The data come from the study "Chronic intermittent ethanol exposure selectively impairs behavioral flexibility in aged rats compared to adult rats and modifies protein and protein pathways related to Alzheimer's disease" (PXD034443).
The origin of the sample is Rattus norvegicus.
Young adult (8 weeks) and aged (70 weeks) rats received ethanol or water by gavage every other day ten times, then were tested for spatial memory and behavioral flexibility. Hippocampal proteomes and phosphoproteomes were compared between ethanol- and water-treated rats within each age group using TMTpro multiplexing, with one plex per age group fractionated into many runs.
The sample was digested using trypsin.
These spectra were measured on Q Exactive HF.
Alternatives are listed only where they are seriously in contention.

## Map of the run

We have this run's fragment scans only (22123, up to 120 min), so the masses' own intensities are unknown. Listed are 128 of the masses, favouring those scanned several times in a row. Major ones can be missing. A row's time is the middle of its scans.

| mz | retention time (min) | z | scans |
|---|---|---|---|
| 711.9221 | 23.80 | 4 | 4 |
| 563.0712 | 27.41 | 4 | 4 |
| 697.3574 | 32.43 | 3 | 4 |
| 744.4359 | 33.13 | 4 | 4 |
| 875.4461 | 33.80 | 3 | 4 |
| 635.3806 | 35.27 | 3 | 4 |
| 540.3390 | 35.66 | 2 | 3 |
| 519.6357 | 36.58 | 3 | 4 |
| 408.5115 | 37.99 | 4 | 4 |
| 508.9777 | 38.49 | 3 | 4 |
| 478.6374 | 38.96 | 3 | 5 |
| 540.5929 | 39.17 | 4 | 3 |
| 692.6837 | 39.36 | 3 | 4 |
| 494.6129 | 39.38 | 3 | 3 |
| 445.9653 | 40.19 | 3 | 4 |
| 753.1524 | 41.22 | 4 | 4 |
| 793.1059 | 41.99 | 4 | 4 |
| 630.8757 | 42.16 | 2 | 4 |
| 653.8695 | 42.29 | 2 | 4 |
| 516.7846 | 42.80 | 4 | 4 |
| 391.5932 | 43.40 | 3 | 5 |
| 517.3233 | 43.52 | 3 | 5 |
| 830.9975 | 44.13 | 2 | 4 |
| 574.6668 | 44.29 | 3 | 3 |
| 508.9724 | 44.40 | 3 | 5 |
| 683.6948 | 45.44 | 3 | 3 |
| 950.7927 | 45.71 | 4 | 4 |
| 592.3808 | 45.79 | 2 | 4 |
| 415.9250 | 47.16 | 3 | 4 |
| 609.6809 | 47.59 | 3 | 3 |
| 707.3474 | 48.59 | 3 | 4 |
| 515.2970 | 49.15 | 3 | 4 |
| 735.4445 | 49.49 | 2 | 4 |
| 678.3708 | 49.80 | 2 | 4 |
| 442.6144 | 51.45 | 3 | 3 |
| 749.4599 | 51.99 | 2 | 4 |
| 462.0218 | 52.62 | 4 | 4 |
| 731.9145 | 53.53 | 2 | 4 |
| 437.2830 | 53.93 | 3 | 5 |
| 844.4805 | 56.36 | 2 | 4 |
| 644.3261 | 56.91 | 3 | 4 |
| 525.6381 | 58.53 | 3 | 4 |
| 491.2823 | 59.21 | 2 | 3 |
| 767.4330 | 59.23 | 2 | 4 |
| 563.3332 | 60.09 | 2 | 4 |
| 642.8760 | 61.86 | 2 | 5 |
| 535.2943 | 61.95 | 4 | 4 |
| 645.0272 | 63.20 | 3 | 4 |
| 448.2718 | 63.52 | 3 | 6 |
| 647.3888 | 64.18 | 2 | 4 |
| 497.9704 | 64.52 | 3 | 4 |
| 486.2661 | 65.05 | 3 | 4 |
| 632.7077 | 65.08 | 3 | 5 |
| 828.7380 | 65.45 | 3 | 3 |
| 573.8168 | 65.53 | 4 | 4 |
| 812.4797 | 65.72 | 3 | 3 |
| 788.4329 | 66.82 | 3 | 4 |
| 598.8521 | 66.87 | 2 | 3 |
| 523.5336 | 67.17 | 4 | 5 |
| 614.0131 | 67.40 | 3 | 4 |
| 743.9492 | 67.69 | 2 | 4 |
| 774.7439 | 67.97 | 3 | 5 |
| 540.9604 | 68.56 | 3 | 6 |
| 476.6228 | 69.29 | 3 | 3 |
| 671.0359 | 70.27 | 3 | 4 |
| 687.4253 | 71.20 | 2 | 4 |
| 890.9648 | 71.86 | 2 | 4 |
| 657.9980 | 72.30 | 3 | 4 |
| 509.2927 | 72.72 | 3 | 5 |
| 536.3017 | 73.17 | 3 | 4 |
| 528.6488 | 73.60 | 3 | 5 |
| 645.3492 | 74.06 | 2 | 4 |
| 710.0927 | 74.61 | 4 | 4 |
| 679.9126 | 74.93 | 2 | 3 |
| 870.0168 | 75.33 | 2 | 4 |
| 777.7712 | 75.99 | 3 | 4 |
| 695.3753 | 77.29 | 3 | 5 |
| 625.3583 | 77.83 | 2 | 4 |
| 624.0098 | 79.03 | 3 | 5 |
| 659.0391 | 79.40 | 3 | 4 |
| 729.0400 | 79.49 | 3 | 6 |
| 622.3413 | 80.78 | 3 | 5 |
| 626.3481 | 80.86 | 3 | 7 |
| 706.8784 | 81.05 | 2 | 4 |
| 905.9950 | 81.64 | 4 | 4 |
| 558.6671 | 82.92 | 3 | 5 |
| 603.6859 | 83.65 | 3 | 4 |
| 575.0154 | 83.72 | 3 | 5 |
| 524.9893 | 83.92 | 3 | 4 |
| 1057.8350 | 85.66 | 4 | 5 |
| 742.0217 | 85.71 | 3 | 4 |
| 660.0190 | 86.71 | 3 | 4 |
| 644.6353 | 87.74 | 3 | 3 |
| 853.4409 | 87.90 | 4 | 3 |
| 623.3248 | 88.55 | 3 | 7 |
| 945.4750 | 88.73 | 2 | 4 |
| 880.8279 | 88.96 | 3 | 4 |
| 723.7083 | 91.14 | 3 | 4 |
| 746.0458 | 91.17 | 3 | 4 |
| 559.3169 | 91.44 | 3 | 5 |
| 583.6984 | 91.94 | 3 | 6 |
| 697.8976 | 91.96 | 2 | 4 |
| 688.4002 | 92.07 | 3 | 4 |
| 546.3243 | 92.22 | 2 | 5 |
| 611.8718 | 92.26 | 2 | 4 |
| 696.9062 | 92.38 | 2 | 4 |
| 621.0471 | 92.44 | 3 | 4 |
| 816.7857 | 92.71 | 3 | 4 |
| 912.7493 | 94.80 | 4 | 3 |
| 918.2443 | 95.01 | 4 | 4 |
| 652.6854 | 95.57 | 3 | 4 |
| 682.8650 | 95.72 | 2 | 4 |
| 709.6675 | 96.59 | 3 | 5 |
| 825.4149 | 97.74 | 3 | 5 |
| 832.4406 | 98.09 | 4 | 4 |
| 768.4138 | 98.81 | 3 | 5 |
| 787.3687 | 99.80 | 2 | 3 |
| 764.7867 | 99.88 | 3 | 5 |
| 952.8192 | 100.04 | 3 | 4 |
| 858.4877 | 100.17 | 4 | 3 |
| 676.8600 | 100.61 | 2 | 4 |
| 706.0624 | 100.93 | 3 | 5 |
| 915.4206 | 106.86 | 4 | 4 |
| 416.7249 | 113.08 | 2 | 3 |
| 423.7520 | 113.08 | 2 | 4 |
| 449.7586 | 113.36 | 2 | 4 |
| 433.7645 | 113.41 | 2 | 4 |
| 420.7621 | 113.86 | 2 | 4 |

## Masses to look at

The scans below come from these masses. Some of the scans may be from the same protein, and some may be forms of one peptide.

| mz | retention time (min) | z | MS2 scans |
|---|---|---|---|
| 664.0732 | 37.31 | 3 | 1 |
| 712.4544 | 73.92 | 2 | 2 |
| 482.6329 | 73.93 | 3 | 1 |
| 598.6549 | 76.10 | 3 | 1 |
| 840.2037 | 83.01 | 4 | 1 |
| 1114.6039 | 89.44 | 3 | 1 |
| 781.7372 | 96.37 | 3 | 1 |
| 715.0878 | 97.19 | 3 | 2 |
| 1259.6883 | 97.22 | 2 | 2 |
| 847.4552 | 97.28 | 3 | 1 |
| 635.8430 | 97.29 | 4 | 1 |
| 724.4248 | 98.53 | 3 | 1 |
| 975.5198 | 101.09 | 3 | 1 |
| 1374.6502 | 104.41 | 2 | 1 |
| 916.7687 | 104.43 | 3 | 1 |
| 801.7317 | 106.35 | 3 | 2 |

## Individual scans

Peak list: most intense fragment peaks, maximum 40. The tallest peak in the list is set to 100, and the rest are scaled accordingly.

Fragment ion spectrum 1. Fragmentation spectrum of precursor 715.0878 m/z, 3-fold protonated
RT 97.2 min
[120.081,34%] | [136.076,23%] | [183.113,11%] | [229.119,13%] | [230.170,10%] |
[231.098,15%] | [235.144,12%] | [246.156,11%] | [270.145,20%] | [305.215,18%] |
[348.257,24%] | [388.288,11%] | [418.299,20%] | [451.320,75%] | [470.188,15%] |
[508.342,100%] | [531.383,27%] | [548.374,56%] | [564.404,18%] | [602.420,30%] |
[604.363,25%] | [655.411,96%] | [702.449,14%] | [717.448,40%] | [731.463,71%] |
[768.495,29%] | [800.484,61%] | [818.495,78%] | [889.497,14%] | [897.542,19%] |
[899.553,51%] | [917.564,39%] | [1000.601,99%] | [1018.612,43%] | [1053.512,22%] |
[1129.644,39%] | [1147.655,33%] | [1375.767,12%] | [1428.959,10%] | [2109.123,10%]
Annotation: [(120.081, "Imm-F"), (229.119, "internal EV"), (231.098, "internal TE"), (305.215, "whole tag"), (418.299, "b1"), (451.320, "y1"), (508.342, "y2"), (531.383, "b2"), (602.420, "b3"), (655.411, "y3"), (731.463, "b4"), (768.495, "y4"), (800.484, "b5-18"), (818.495, "b5"), (897.542, "y5"), (899.553, "b6-18"), (917.564, "b6"), (1000.601, "b7-18"), (1018.612, "b7"), (1129.644, "b8-18"), (1147.655, "b8"), (1375.767, "b10")]
Best candidate: [TMTpro]-LLAESVTEVEIFGK[TMTpro]
Match confidence: 99%
Source protein: Cytoplasmic dynein 1 heavy chain 1 (Dync1h1, P38650)

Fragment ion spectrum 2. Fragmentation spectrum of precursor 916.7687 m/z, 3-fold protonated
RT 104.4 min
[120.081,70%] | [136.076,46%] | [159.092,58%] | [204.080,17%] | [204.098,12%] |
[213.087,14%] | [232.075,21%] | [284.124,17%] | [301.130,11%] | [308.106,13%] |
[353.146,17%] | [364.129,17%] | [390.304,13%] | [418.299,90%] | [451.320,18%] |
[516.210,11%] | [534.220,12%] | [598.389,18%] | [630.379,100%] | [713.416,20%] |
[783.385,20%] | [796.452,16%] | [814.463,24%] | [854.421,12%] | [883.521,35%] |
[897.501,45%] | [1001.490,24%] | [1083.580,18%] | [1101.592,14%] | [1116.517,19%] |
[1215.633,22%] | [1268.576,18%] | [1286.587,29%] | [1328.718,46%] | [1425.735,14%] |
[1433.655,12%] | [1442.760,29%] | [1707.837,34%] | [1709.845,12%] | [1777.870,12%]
Annotation: [(120.081, "Imm-F"), (136.076, "Imm-Y"), (159.092, "Imm-W"), (204.080, "internal C[Carbamidomethyl]A-28"), (204.098, "y2"), (213.087, "internal PD"), (232.075, "internal C[Carbamidomethyl]A"), (284.124, "internal PDA"), (301.130, "internal WN"), (308.106, "internal FC[Carbamidomethyl]"), (364.129, "y3"), (390.304, "a1"), (418.299, "b1"), (534.220, "internal PDASY"), (630.379, "b3"), (796.452, "b5-18"), (814.463, "b5"), (897.501, "b6-18"), (1083.580, "b7-18"), (1101.592, "b7"), (1215.633, "b8"), (1328.718, "b9"), (1425.735, "b10-17"), (1442.760, "b10")]
Best candidate: [TMTpro]-IPDPSTWNLNPDASYVYFC[Carbamidomethyl]AN
Match confidence: 90%
Source protein: Phosphoserine aminotransferase (Psat1, A0A0G2KAC0)

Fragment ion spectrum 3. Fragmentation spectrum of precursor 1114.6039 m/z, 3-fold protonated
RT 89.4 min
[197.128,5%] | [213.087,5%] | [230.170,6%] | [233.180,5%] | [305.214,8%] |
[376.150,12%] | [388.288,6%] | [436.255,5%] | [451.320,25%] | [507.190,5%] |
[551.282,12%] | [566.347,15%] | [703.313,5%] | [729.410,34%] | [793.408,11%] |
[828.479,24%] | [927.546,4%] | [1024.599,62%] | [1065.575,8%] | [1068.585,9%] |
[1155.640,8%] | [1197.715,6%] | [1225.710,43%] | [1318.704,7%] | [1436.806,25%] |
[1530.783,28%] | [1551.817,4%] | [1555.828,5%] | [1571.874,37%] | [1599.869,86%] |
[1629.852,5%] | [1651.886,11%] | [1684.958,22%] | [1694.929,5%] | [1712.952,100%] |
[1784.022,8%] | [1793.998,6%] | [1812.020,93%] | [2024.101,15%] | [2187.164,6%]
Annotation: [(197.128, "internal VP"), (213.087, "internal PD"), (305.214, "whole tag"), (376.150, "internal PDY"), (436.255, "b1"), (451.320, "y1"), (507.190, "internal PDYM"), (551.282, "b2"), (566.347, "y2"), (703.313, "internal PDYMPV"), (729.410, "y3"), (793.408, "b4"), (828.479, "y4"), (927.546, "y5"), (1024.599, "y6"), (1155.640, "y7"), (1197.715, "a5"), (1225.710, "b5"), (1318.704, "y8"), (1436.806, "b7"), (1530.783, "y10"), (1571.874, "a8"), (1599.869, "b8"), (1629.852, "y11"), (1684.958, "a9"), (1694.929, "b9-18"), (1712.952, "b9"), (1784.022, "a10"), (1793.998, "b10-18"), (1812.020, "b10"), (2024.101, "b12"), (2187.164, "b13")]
Best candidate: [TMTpro]-MDLEK[TMTpro]PNYIVPDYMPVVYDK[TMTpro]
Match confidence: 99%
Source protein: Cytoplasmic dynein 1 heavy chain 1 (Dync1h1, P38650)

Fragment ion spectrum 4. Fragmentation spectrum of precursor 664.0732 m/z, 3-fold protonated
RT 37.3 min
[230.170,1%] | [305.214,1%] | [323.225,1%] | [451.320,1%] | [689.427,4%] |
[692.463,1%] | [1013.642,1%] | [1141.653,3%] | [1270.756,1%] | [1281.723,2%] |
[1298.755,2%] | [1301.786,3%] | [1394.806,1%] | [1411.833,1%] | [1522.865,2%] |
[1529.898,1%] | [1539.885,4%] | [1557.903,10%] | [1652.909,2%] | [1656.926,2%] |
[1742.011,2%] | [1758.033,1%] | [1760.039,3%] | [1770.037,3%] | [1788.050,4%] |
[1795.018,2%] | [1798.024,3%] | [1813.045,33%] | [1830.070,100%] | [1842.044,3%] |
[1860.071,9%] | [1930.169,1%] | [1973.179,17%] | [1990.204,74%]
Annotation: [(305.214, "whole tag"), (451.320, "y1"), (689.427, "b3"), (692.463, "y3"), (1270.756, "a8"), (1281.723, "b8-17"), (1298.755, "b8"), (1301.786, "y8"), (1394.806, "b9-17"), (1411.833, "b9"), (1522.865, "b10-17"), (1529.898, "y10"), (1539.885, "b10"), (1990.204, "precursor")]
Best candidate: [TMTpro]-RVEPLRNELQK[TMTpro]
Match confidence: 90%
Source protein: Cytoplasmic dynein 1 heavy chain 1 (Dync1h1, P38650)

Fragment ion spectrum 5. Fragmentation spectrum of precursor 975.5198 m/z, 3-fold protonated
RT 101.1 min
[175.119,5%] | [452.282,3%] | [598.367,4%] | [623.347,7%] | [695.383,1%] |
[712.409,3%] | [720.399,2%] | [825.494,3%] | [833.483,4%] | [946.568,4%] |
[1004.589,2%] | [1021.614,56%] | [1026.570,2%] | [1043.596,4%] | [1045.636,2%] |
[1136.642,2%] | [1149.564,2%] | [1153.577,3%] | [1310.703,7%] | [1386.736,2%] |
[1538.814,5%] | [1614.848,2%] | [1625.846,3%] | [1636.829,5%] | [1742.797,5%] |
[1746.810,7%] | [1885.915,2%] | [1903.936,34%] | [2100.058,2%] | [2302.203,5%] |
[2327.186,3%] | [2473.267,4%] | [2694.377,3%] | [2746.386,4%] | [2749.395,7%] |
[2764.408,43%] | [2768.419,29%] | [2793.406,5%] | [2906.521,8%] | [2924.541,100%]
Annotation: [(175.119, "y1"), (452.282, "b1"), (598.367, "y5"), (623.347, "b3"), (695.383, "y6-17"), (712.409, "y6"), (720.399, "b4"), (825.494, "y7"), (833.483, "b5"), (946.568, "b6"), (1004.589, "y9-17"), (1021.614, "y9"), (1045.636, "b7"), (1136.642, "y10"), (1310.703, "b9"), (1386.736, "y12"), (1538.814, "b11"), (1614.848, "y14"), (1625.846, "b12"), (1885.915, "b14-18"), (1903.936, "b14"), (2100.058, "b16"), (2302.203, "y20"), (2327.186, "b18"), (2473.267, "y22"), (2924.541, "precursor")]
Best candidate: [TMTpro]-FGNPLLVQDVESYDPVLNPVLNR, carrying a sodium ion in place of a proton (+21.982 Da) at an undetermined site
Match confidence: 90%
Source protein: Cytoplasmic dynein 1 heavy chain 1 (Dync1h1, P38650)

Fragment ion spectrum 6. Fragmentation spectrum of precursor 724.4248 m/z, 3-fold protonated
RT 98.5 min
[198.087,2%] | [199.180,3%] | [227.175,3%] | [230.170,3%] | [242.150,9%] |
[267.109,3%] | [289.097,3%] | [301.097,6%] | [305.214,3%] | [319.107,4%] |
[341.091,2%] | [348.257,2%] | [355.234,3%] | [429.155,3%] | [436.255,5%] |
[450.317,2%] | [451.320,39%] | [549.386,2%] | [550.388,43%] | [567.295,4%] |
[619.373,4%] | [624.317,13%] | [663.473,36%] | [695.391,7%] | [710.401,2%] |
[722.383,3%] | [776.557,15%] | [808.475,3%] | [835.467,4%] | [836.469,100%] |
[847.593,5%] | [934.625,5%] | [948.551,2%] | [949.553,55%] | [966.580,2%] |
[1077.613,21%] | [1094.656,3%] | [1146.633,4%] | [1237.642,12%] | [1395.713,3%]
Annotation: [(199.180, "internal LL-28"), (227.175, "internal LL"), (242.150, "internal LQ"), (289.097, "internal QC[Carbamidomethyl]"), (301.097, "internal C[Carbamidomethyl]SA-18"), (305.214, "whole tag"), (319.107, "internal C[Carbamidomethyl]SA"), (355.234, "internal LLQ"), (436.255, "b1"), (451.320, "y1"), (550.388, "y2"), (567.295, "b2"), (624.317, "b3"), (663.473, "y3"), (776.557, "y4"), (808.475, "a5"), (836.469, "b5"), (847.593, "y5"), (934.625, "y6"), (949.553, "b6"), (1077.613, "b7"), (1094.656, "y7"), (1237.642, "b8"), (1395.713, "b10")]
Best candidate: [TMTpro]-MMGVLLQC[Carbamidomethyl]SAILVK[TMTpro]
Match confidence: 99%
Source protein: Glutamate decarboxylase 1 (Gad1, P18088)

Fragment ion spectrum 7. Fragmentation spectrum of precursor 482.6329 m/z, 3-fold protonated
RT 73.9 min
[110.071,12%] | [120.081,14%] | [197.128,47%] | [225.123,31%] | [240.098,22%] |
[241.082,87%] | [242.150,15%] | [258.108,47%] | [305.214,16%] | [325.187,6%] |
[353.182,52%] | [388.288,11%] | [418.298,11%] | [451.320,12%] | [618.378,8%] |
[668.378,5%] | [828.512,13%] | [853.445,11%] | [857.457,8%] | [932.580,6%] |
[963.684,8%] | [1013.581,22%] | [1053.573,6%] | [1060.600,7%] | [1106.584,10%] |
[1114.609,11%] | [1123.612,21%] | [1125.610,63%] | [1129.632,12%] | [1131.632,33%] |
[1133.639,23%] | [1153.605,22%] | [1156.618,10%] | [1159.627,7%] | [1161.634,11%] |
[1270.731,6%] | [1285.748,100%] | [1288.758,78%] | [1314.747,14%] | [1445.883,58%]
Annotation: none made
Best candidate: not identified

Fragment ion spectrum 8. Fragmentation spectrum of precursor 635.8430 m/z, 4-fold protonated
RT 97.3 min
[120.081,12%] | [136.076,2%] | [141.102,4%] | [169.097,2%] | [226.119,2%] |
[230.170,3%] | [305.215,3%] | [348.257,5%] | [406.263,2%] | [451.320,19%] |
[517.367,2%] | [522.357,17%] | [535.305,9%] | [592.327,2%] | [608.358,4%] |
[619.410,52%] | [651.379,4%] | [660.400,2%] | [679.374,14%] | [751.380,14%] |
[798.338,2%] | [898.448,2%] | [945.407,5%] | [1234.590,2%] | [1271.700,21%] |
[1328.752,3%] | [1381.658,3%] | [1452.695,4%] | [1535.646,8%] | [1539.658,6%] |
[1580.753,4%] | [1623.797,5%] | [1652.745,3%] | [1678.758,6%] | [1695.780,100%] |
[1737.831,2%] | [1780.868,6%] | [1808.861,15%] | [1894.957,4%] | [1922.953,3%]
Annotation: none made
Best candidate: none found

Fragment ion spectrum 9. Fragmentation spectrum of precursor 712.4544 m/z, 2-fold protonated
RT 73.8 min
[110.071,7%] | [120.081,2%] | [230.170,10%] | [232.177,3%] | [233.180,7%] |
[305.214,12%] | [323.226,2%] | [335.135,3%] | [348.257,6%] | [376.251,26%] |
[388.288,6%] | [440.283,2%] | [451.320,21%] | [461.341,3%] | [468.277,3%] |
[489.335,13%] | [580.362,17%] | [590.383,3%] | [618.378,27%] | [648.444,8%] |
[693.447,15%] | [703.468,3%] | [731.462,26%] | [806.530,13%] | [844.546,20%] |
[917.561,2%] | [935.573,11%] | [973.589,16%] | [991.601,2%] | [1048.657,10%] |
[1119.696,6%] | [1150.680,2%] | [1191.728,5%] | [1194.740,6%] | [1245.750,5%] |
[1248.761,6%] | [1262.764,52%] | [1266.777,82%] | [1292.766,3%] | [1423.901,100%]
Annotation: [(305.214, "whole tag"), (348.257, "a1"), (376.251, "b1"), (451.320, "y1"), (461.341, "a2"), (489.335, "b2"), (580.362, "y2"), (590.383, "a3"), (618.378, "b3"), (693.447, "y3"), (703.468, "a4"), (731.462, "b4"), (806.530, "y4"), (844.546, "b5"), (917.561, "y5-18"), (935.573, "y5"), (973.589, "b6"), (1048.657, "y6"), (1423.901, "precursor")]
Best candidate: [TMTpro]-AIELLEK[TMTpro]
Match confidence: 90%
Close rivals: [TMTpro]-ALELLEK[TMTpro] (prob. 10%)
The I/L forms fit the peaks equally well.
Source protein: Protein lin-7 homolog C (Lin7c, Q792I0) (or a close relative)

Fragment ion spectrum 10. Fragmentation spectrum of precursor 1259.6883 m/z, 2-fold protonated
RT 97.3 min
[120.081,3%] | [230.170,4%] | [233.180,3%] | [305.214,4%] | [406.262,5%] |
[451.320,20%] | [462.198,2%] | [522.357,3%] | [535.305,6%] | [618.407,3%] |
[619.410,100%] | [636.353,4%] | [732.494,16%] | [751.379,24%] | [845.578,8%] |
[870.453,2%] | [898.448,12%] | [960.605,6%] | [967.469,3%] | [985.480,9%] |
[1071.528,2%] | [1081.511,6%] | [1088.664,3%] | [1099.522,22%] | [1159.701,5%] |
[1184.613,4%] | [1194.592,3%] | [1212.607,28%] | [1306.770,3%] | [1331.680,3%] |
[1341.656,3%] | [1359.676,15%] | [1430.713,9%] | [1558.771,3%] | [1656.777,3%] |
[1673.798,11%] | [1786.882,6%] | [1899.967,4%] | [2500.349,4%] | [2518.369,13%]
Annotation: [(120.081, "Imm-F"), (305.214, "whole tag"), (406.262, "b1"), (451.320, "y1"), (462.198, "internal FAQD"), (522.357, "y2"), (535.305, "b2"), (619.410, "y3"), (636.353, "b3"), (732.494, "y4"), (751.379, "b4"), (845.578, "y5"), (870.453, "a5"), (898.448, "b5"), (960.605, "y6"), (967.469, "b6-18"), (985.480, "b6"), (1071.528, "a7"), (1081.511, "b7-18"), (1088.664, "y7"), (1099.522, "b7"), (1159.701, "y8"), (1184.613, "a8"), (1194.592, "b8-18"), (1212.607, "b8"), (1306.770, "y9"), (1331.680, "a9"), (1341.656, "b9-18"), (1359.676, "b9"), (1430.713, "b10"), (1558.771, "b11"), (1656.777, "b12-17"), (1673.798, "b12"), (1786.882, "b13"), (1899.967, "b14"), (2518.369, "precursor")]
Best candidate: [TMTpro]-TETDFSNLFAQDLLPAK[TMTpro]
Match confidence: 99%
Source protein: Glutamate decarboxylase 1 (Gad1, P18088)

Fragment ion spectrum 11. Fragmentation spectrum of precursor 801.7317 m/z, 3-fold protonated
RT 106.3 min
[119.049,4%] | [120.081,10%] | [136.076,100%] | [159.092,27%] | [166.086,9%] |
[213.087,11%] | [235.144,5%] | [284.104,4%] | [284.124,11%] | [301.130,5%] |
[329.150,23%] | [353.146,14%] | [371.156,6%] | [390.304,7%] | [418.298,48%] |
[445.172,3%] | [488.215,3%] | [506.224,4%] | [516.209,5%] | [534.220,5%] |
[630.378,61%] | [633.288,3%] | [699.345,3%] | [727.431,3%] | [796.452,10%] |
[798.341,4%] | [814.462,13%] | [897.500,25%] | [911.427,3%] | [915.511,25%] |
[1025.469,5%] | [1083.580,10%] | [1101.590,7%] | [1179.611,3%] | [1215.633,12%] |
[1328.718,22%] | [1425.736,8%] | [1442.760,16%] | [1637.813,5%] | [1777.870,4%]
Relative to scan 2, this peptide measures about 345.11 Da lighter. Recurring here: that scan's b1, b3, b5, b7, b8, b9 and b10.
Annotation: [(120.081, "Imm-F"), (136.076, "Imm-Y"), (159.092, "Imm-W"), (166.086, "y1"), (213.087, "internal PD"), (284.124, "internal PDA"), (301.130, "internal WN"), (329.150, "y2"), (371.156, "internal PDAS"), (390.304, "a1"), (418.298, "b1"), (534.220, "internal PDASY"), (630.378, "b3"), (633.288, "internal PDASYV"), (699.345, "internal PSTWNL"), (727.431, "b4"), (796.452, "b5-18"), (814.462, "b5"), (897.500, "b6-18"), (915.511, "b6"), (1083.580, "b7-18"), (1101.590, "b7"), (1215.633, "b8"), (1328.718, "b9"), (1425.736, "b10-17"), (1442.760, "b10"), (1637.813, "b12-17")]
Best candidate: [TMTpro]-IPDPSTWNLNPDASYVYF
Match confidence: 99%
Source protein: Phosphoserine aminotransferase (Psat1, A0A0G2KAC0)

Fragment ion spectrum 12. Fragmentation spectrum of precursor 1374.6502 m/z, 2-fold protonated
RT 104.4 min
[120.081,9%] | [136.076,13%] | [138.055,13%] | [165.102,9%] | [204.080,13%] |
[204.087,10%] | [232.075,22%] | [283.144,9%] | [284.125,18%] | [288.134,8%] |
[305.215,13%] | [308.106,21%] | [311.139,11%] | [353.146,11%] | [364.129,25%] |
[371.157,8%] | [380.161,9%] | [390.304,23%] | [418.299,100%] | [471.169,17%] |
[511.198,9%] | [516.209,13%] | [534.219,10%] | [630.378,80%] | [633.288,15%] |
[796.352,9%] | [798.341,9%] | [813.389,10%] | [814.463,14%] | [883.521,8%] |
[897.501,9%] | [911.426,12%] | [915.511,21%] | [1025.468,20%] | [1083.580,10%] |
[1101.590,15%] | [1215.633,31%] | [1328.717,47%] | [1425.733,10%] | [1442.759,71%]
The same neutral mass as scan 2, at another charge and at about the same time. Recurring here: that scan's b1, b3, b5, b7, b8, b9, b10 and y3.
Annotation: [(120.081, "Imm-F"), (136.076, "Imm-Y"), (204.080, "internal C[Carbamidomethyl]A-28"), (232.075, "internal C[Carbamidomethyl]A"), (283.144, "internal YF-28"), (284.125, "internal PDA"), (288.134, "internal TW"), (305.215, "whole tag"), (308.106, "internal FC[Carbamidomethyl]"), (311.139, "internal YF"), (364.129, "y3"), (371.157, "internal PDAS"), (390.304, "a1"), (418.299, "b1"), (471.169, "internal YFC[Carbamidomethyl]"), (511.198, "y4"), (534.219, "internal PDASY"), (630.378, "b3"), (633.288, "internal PDASYV"), (814.463, "b5"), (897.501, "b6-18"), (915.511, "b6"), (1083.580, "b7-18"), (1101.590, "b7"), (1215.633, "b8"), (1328.717, "b9"), (1425.733, "b10-17"), (1442.759, "b10")]
Best candidate: [TMTpro]-IPDPSTWNLNPDASYVYFC[Carbamidomethyl]AN
Match confidence: 99%
Source protein: Phosphoserine aminotransferase (Psat1, A0A0G2KAC0)

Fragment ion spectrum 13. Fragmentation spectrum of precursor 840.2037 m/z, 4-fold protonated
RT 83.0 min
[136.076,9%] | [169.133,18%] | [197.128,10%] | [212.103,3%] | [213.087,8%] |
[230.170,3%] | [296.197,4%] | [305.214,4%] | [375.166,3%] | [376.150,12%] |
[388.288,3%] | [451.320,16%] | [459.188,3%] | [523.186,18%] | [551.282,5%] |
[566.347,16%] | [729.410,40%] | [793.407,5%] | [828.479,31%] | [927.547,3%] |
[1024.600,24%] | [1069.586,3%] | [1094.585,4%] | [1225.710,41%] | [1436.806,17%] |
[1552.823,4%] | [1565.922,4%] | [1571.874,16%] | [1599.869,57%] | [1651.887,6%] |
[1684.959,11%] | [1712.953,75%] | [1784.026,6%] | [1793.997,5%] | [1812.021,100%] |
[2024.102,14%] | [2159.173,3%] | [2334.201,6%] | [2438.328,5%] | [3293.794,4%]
Relative to scan 3, the neutral mass is about 16.00 Da heavier. Recurring here: that scan's b10, b12, y1, y2, y3, y4, y5 and y6.
Annotation: [(136.076, "Imm-Y"), (169.133, "internal VP-28"), (197.128, "internal VP"), (212.103, "internal PN"), (213.087, "internal PD"), (296.197, "internal PVV"), (305.214, "whole tag"), (375.166, "internal PNY"), (376.150, "internal PDY"), (451.320, "y1"), (523.186, "internal PDYM[Oxidation]"), (551.282, "b2"), (566.347, "y2"), (729.410, "y3"), (793.407, "b4"), (828.479, "y4"), (927.547, "y5"), (1024.600, "y6"), (1225.710, "b5"), (1436.806, "b7"), (1571.874, "a8"), (1599.869, "b8"), (1684.959, "a9"), (1712.953, "b9"), (1784.026, "a10"), (1793.997, "b10-18"), (1812.021, "b10"), (2024.102, "b12"), (2334.201, "b14")]
Best candidate: [TMTpro]-MDLEK[TMTpro]PNYIVPDYM[Oxidation]PVVYDK[TMTpro]
Match confidence: 99%
Source protein: Cytoplasmic dynein 1 heavy chain 1 (Dync1h1, P38650)

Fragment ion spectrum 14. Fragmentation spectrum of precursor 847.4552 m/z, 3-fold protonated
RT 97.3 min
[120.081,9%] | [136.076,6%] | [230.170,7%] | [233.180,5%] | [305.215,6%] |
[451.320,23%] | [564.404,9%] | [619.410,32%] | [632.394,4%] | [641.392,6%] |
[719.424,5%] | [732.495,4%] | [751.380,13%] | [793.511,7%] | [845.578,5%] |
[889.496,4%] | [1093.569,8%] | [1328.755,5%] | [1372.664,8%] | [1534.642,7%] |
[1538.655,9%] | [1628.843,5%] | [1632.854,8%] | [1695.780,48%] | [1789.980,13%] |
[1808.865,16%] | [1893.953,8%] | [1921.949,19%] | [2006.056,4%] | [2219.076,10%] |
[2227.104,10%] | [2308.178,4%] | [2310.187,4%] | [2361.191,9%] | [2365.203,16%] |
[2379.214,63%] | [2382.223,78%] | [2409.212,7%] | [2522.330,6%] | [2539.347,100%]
Annotation: [(120.081, "Imm-F"), (305.215, "whole tag"), (451.320, "y1"), (619.410, "y3"), (732.495, "y4"), (751.380, "b4"), (845.578, "y5"), (1328.755, "y9"), (1695.780, "b12"), (1789.980, "y13"), (1808.865, "b13"), (1893.953, "a14"), (1921.949, "b14"), (2006.056, "y15")]
Best candidate: [TMTpro]-TETDFSNLFAQDLLPAK[TMTpro] and a sodium ion in place of a proton (+21.982 Da), position not fixed by the fragments
Match confidence: 40%
Close rivals: something unlisted (prob. 60%)
Source protein: Glutamate decarboxylase 1 (Gad1, P18088), if the peptide is right

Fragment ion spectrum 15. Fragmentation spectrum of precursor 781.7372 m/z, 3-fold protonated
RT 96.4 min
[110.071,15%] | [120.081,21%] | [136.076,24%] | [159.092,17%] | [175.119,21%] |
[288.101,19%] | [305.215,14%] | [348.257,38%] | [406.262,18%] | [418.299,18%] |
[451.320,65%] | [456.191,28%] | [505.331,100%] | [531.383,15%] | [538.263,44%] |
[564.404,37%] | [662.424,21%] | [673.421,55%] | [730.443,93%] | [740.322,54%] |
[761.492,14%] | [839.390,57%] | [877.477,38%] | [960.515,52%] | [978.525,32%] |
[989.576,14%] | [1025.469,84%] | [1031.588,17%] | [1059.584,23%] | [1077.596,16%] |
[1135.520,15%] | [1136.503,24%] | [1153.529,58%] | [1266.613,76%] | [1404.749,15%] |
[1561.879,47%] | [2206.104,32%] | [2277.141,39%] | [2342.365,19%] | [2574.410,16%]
Annotation: [(120.081, "Imm-F"), (159.092, "Imm-W"), (175.119, "y1"), (305.215, "whole tag"), (406.262, "b1"), (505.331, "b2"), (538.263, "y4"), (673.421, "b4"), (730.443, "b5"), (740.322, "y6"), (839.390, "y7"), (877.477, "b6"), (960.515, "b7-18"), (978.525, "b7"), (1025.469, "y8"), (1059.584, "b8-18"), (1077.596, "b8"), (1135.520, "y9-18"), (1136.503, "y9-17"), (1153.529, "y9"), (1266.613, "y10")]
Best candidate: [TMTpro]-TVPAGM[Oxidation]TVIQWVSDFSER
Match confidence: 99%
Source protein: Cytoplasmic dynein 1 heavy chain 1 (Dync1h1, P38650)

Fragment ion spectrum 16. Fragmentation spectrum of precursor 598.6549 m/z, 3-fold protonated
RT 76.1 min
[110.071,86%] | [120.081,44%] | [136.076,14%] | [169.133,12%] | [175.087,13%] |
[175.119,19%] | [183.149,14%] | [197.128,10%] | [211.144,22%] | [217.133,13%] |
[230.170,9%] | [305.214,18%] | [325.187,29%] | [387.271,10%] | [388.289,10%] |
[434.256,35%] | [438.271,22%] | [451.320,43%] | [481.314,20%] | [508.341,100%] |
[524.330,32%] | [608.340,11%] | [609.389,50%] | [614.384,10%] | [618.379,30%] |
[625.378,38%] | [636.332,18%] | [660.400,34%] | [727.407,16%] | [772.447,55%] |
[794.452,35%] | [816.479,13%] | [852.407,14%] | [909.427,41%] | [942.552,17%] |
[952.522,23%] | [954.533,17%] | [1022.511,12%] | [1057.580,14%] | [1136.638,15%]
Annotation: [(110.071, "Imm-H"), (120.081, "Imm-F"), (175.119, "y1"), (305.214, "whole tag"), (387.271, "y3"), (434.256, "b1"), (524.330, "y4"), (608.340, "a2"), (625.378, "y5"), (636.332, "b2"), (772.447, "y6"), (852.407, "b4"), (909.427, "b5"), (942.552, "y8"), (1022.511, "b6"), (1057.580, "y9")]
Best candidate: [TMTpro]-EW[Oxidation]TDGLFTHVLR
Match confidence: 75%
Close rivals: something unlisted (prob. 25%)
Source protein: Cytoplasmic dynein 1 heavy chain 1 (Dync1h1, P38650), if the peptide is right

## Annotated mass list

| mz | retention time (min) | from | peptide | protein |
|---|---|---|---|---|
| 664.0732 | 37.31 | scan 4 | [TMTpro]-RVEPLRNELQK[TMTpro] | Dync1h1 |
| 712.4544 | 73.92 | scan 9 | [TMTpro]-AIELLEK[TMTpro] | Lin7c (or a close relative) |
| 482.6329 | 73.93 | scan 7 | no label | - |
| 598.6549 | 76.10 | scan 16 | [TMTpro]-EW[Oxidation]TDGLFTHVLR (uncertain) | Dync1h1, if the peptide is right |
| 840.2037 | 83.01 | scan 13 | [TMTpro]-MDLEK[TMTpro]PNYIVPDYM[Oxidation]PVVYDK[TMTpro] | Dync1h1 |
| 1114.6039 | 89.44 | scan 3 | [TMTpro]-MDLEK[TMTpro]PNYIVPDYMPVVYDK[TMTpro] | Dync1h1 |
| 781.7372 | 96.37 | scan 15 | [TMTpro]-TVPAGM[Oxidation]TVIQWVSDFSER | Dync1h1 |
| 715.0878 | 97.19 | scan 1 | [TMTpro]-LLAESVTEVEIFGK[TMTpro] | Dync1h1 |
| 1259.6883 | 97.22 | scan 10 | [TMTpro]-TETDFSNLFAQDLLPAK[TMTpro] | Gad1 |
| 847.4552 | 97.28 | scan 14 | [TMTpro]-TETDFSNLFAQDLLPAK[TMTpro] with a sodium ion in place of a proton (+21.982 Da) (unlocalised) (only a guess) | Gad1, if the peptide is right |
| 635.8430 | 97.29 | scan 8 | no label | - |
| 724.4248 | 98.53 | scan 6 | [TMTpro]-MMGVLLQC[Carbamidomethyl]SAILVK[TMTpro] | Gad1 |
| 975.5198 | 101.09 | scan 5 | [TMTpro]-FGNPLLVQDVESYDPVLNPVLNR plus a sodium ion in place of a proton (+21.982 Da), site not determined | Dync1h1 |
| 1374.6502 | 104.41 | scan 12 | [TMTpro]-IPDPSTWNLNPDASYVYFC[Carbamidomethyl]AN | Psat1 |
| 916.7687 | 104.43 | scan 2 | [TMTpro]-IPDPSTWNLNPDASYVYFC[Carbamidomethyl]AN | Psat1 |
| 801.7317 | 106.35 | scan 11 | [TMTpro]-IPDPSTWNLNPDASYVYF | Psat1 |

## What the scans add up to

- Scans 1, 3, 4, 5, 13 and 15: 5 peptides of Cytoplasmic dynein 1 heavy chain 1 (Dync1h1, P38650). These scans cover residues 1714-1727, 3111-3130, 3406-3416, 3627-3649 and 4466-4483 of its 4644 residues. Scan 16 may belong here too.
- Scans 2, 11 and 12: 2 peptides of Phosphoserine aminotransferase (Psat1, A0A0G2KAC0). These scans cover residues 134-154 of its 370 residues.
- Scans 6 and 10: 2 peptides of Glutamate decarboxylase 1 (Gad1, P18088). These scans cover residues 90-106 and 405-418 of its 593 residues. Scan 14 may belong here too.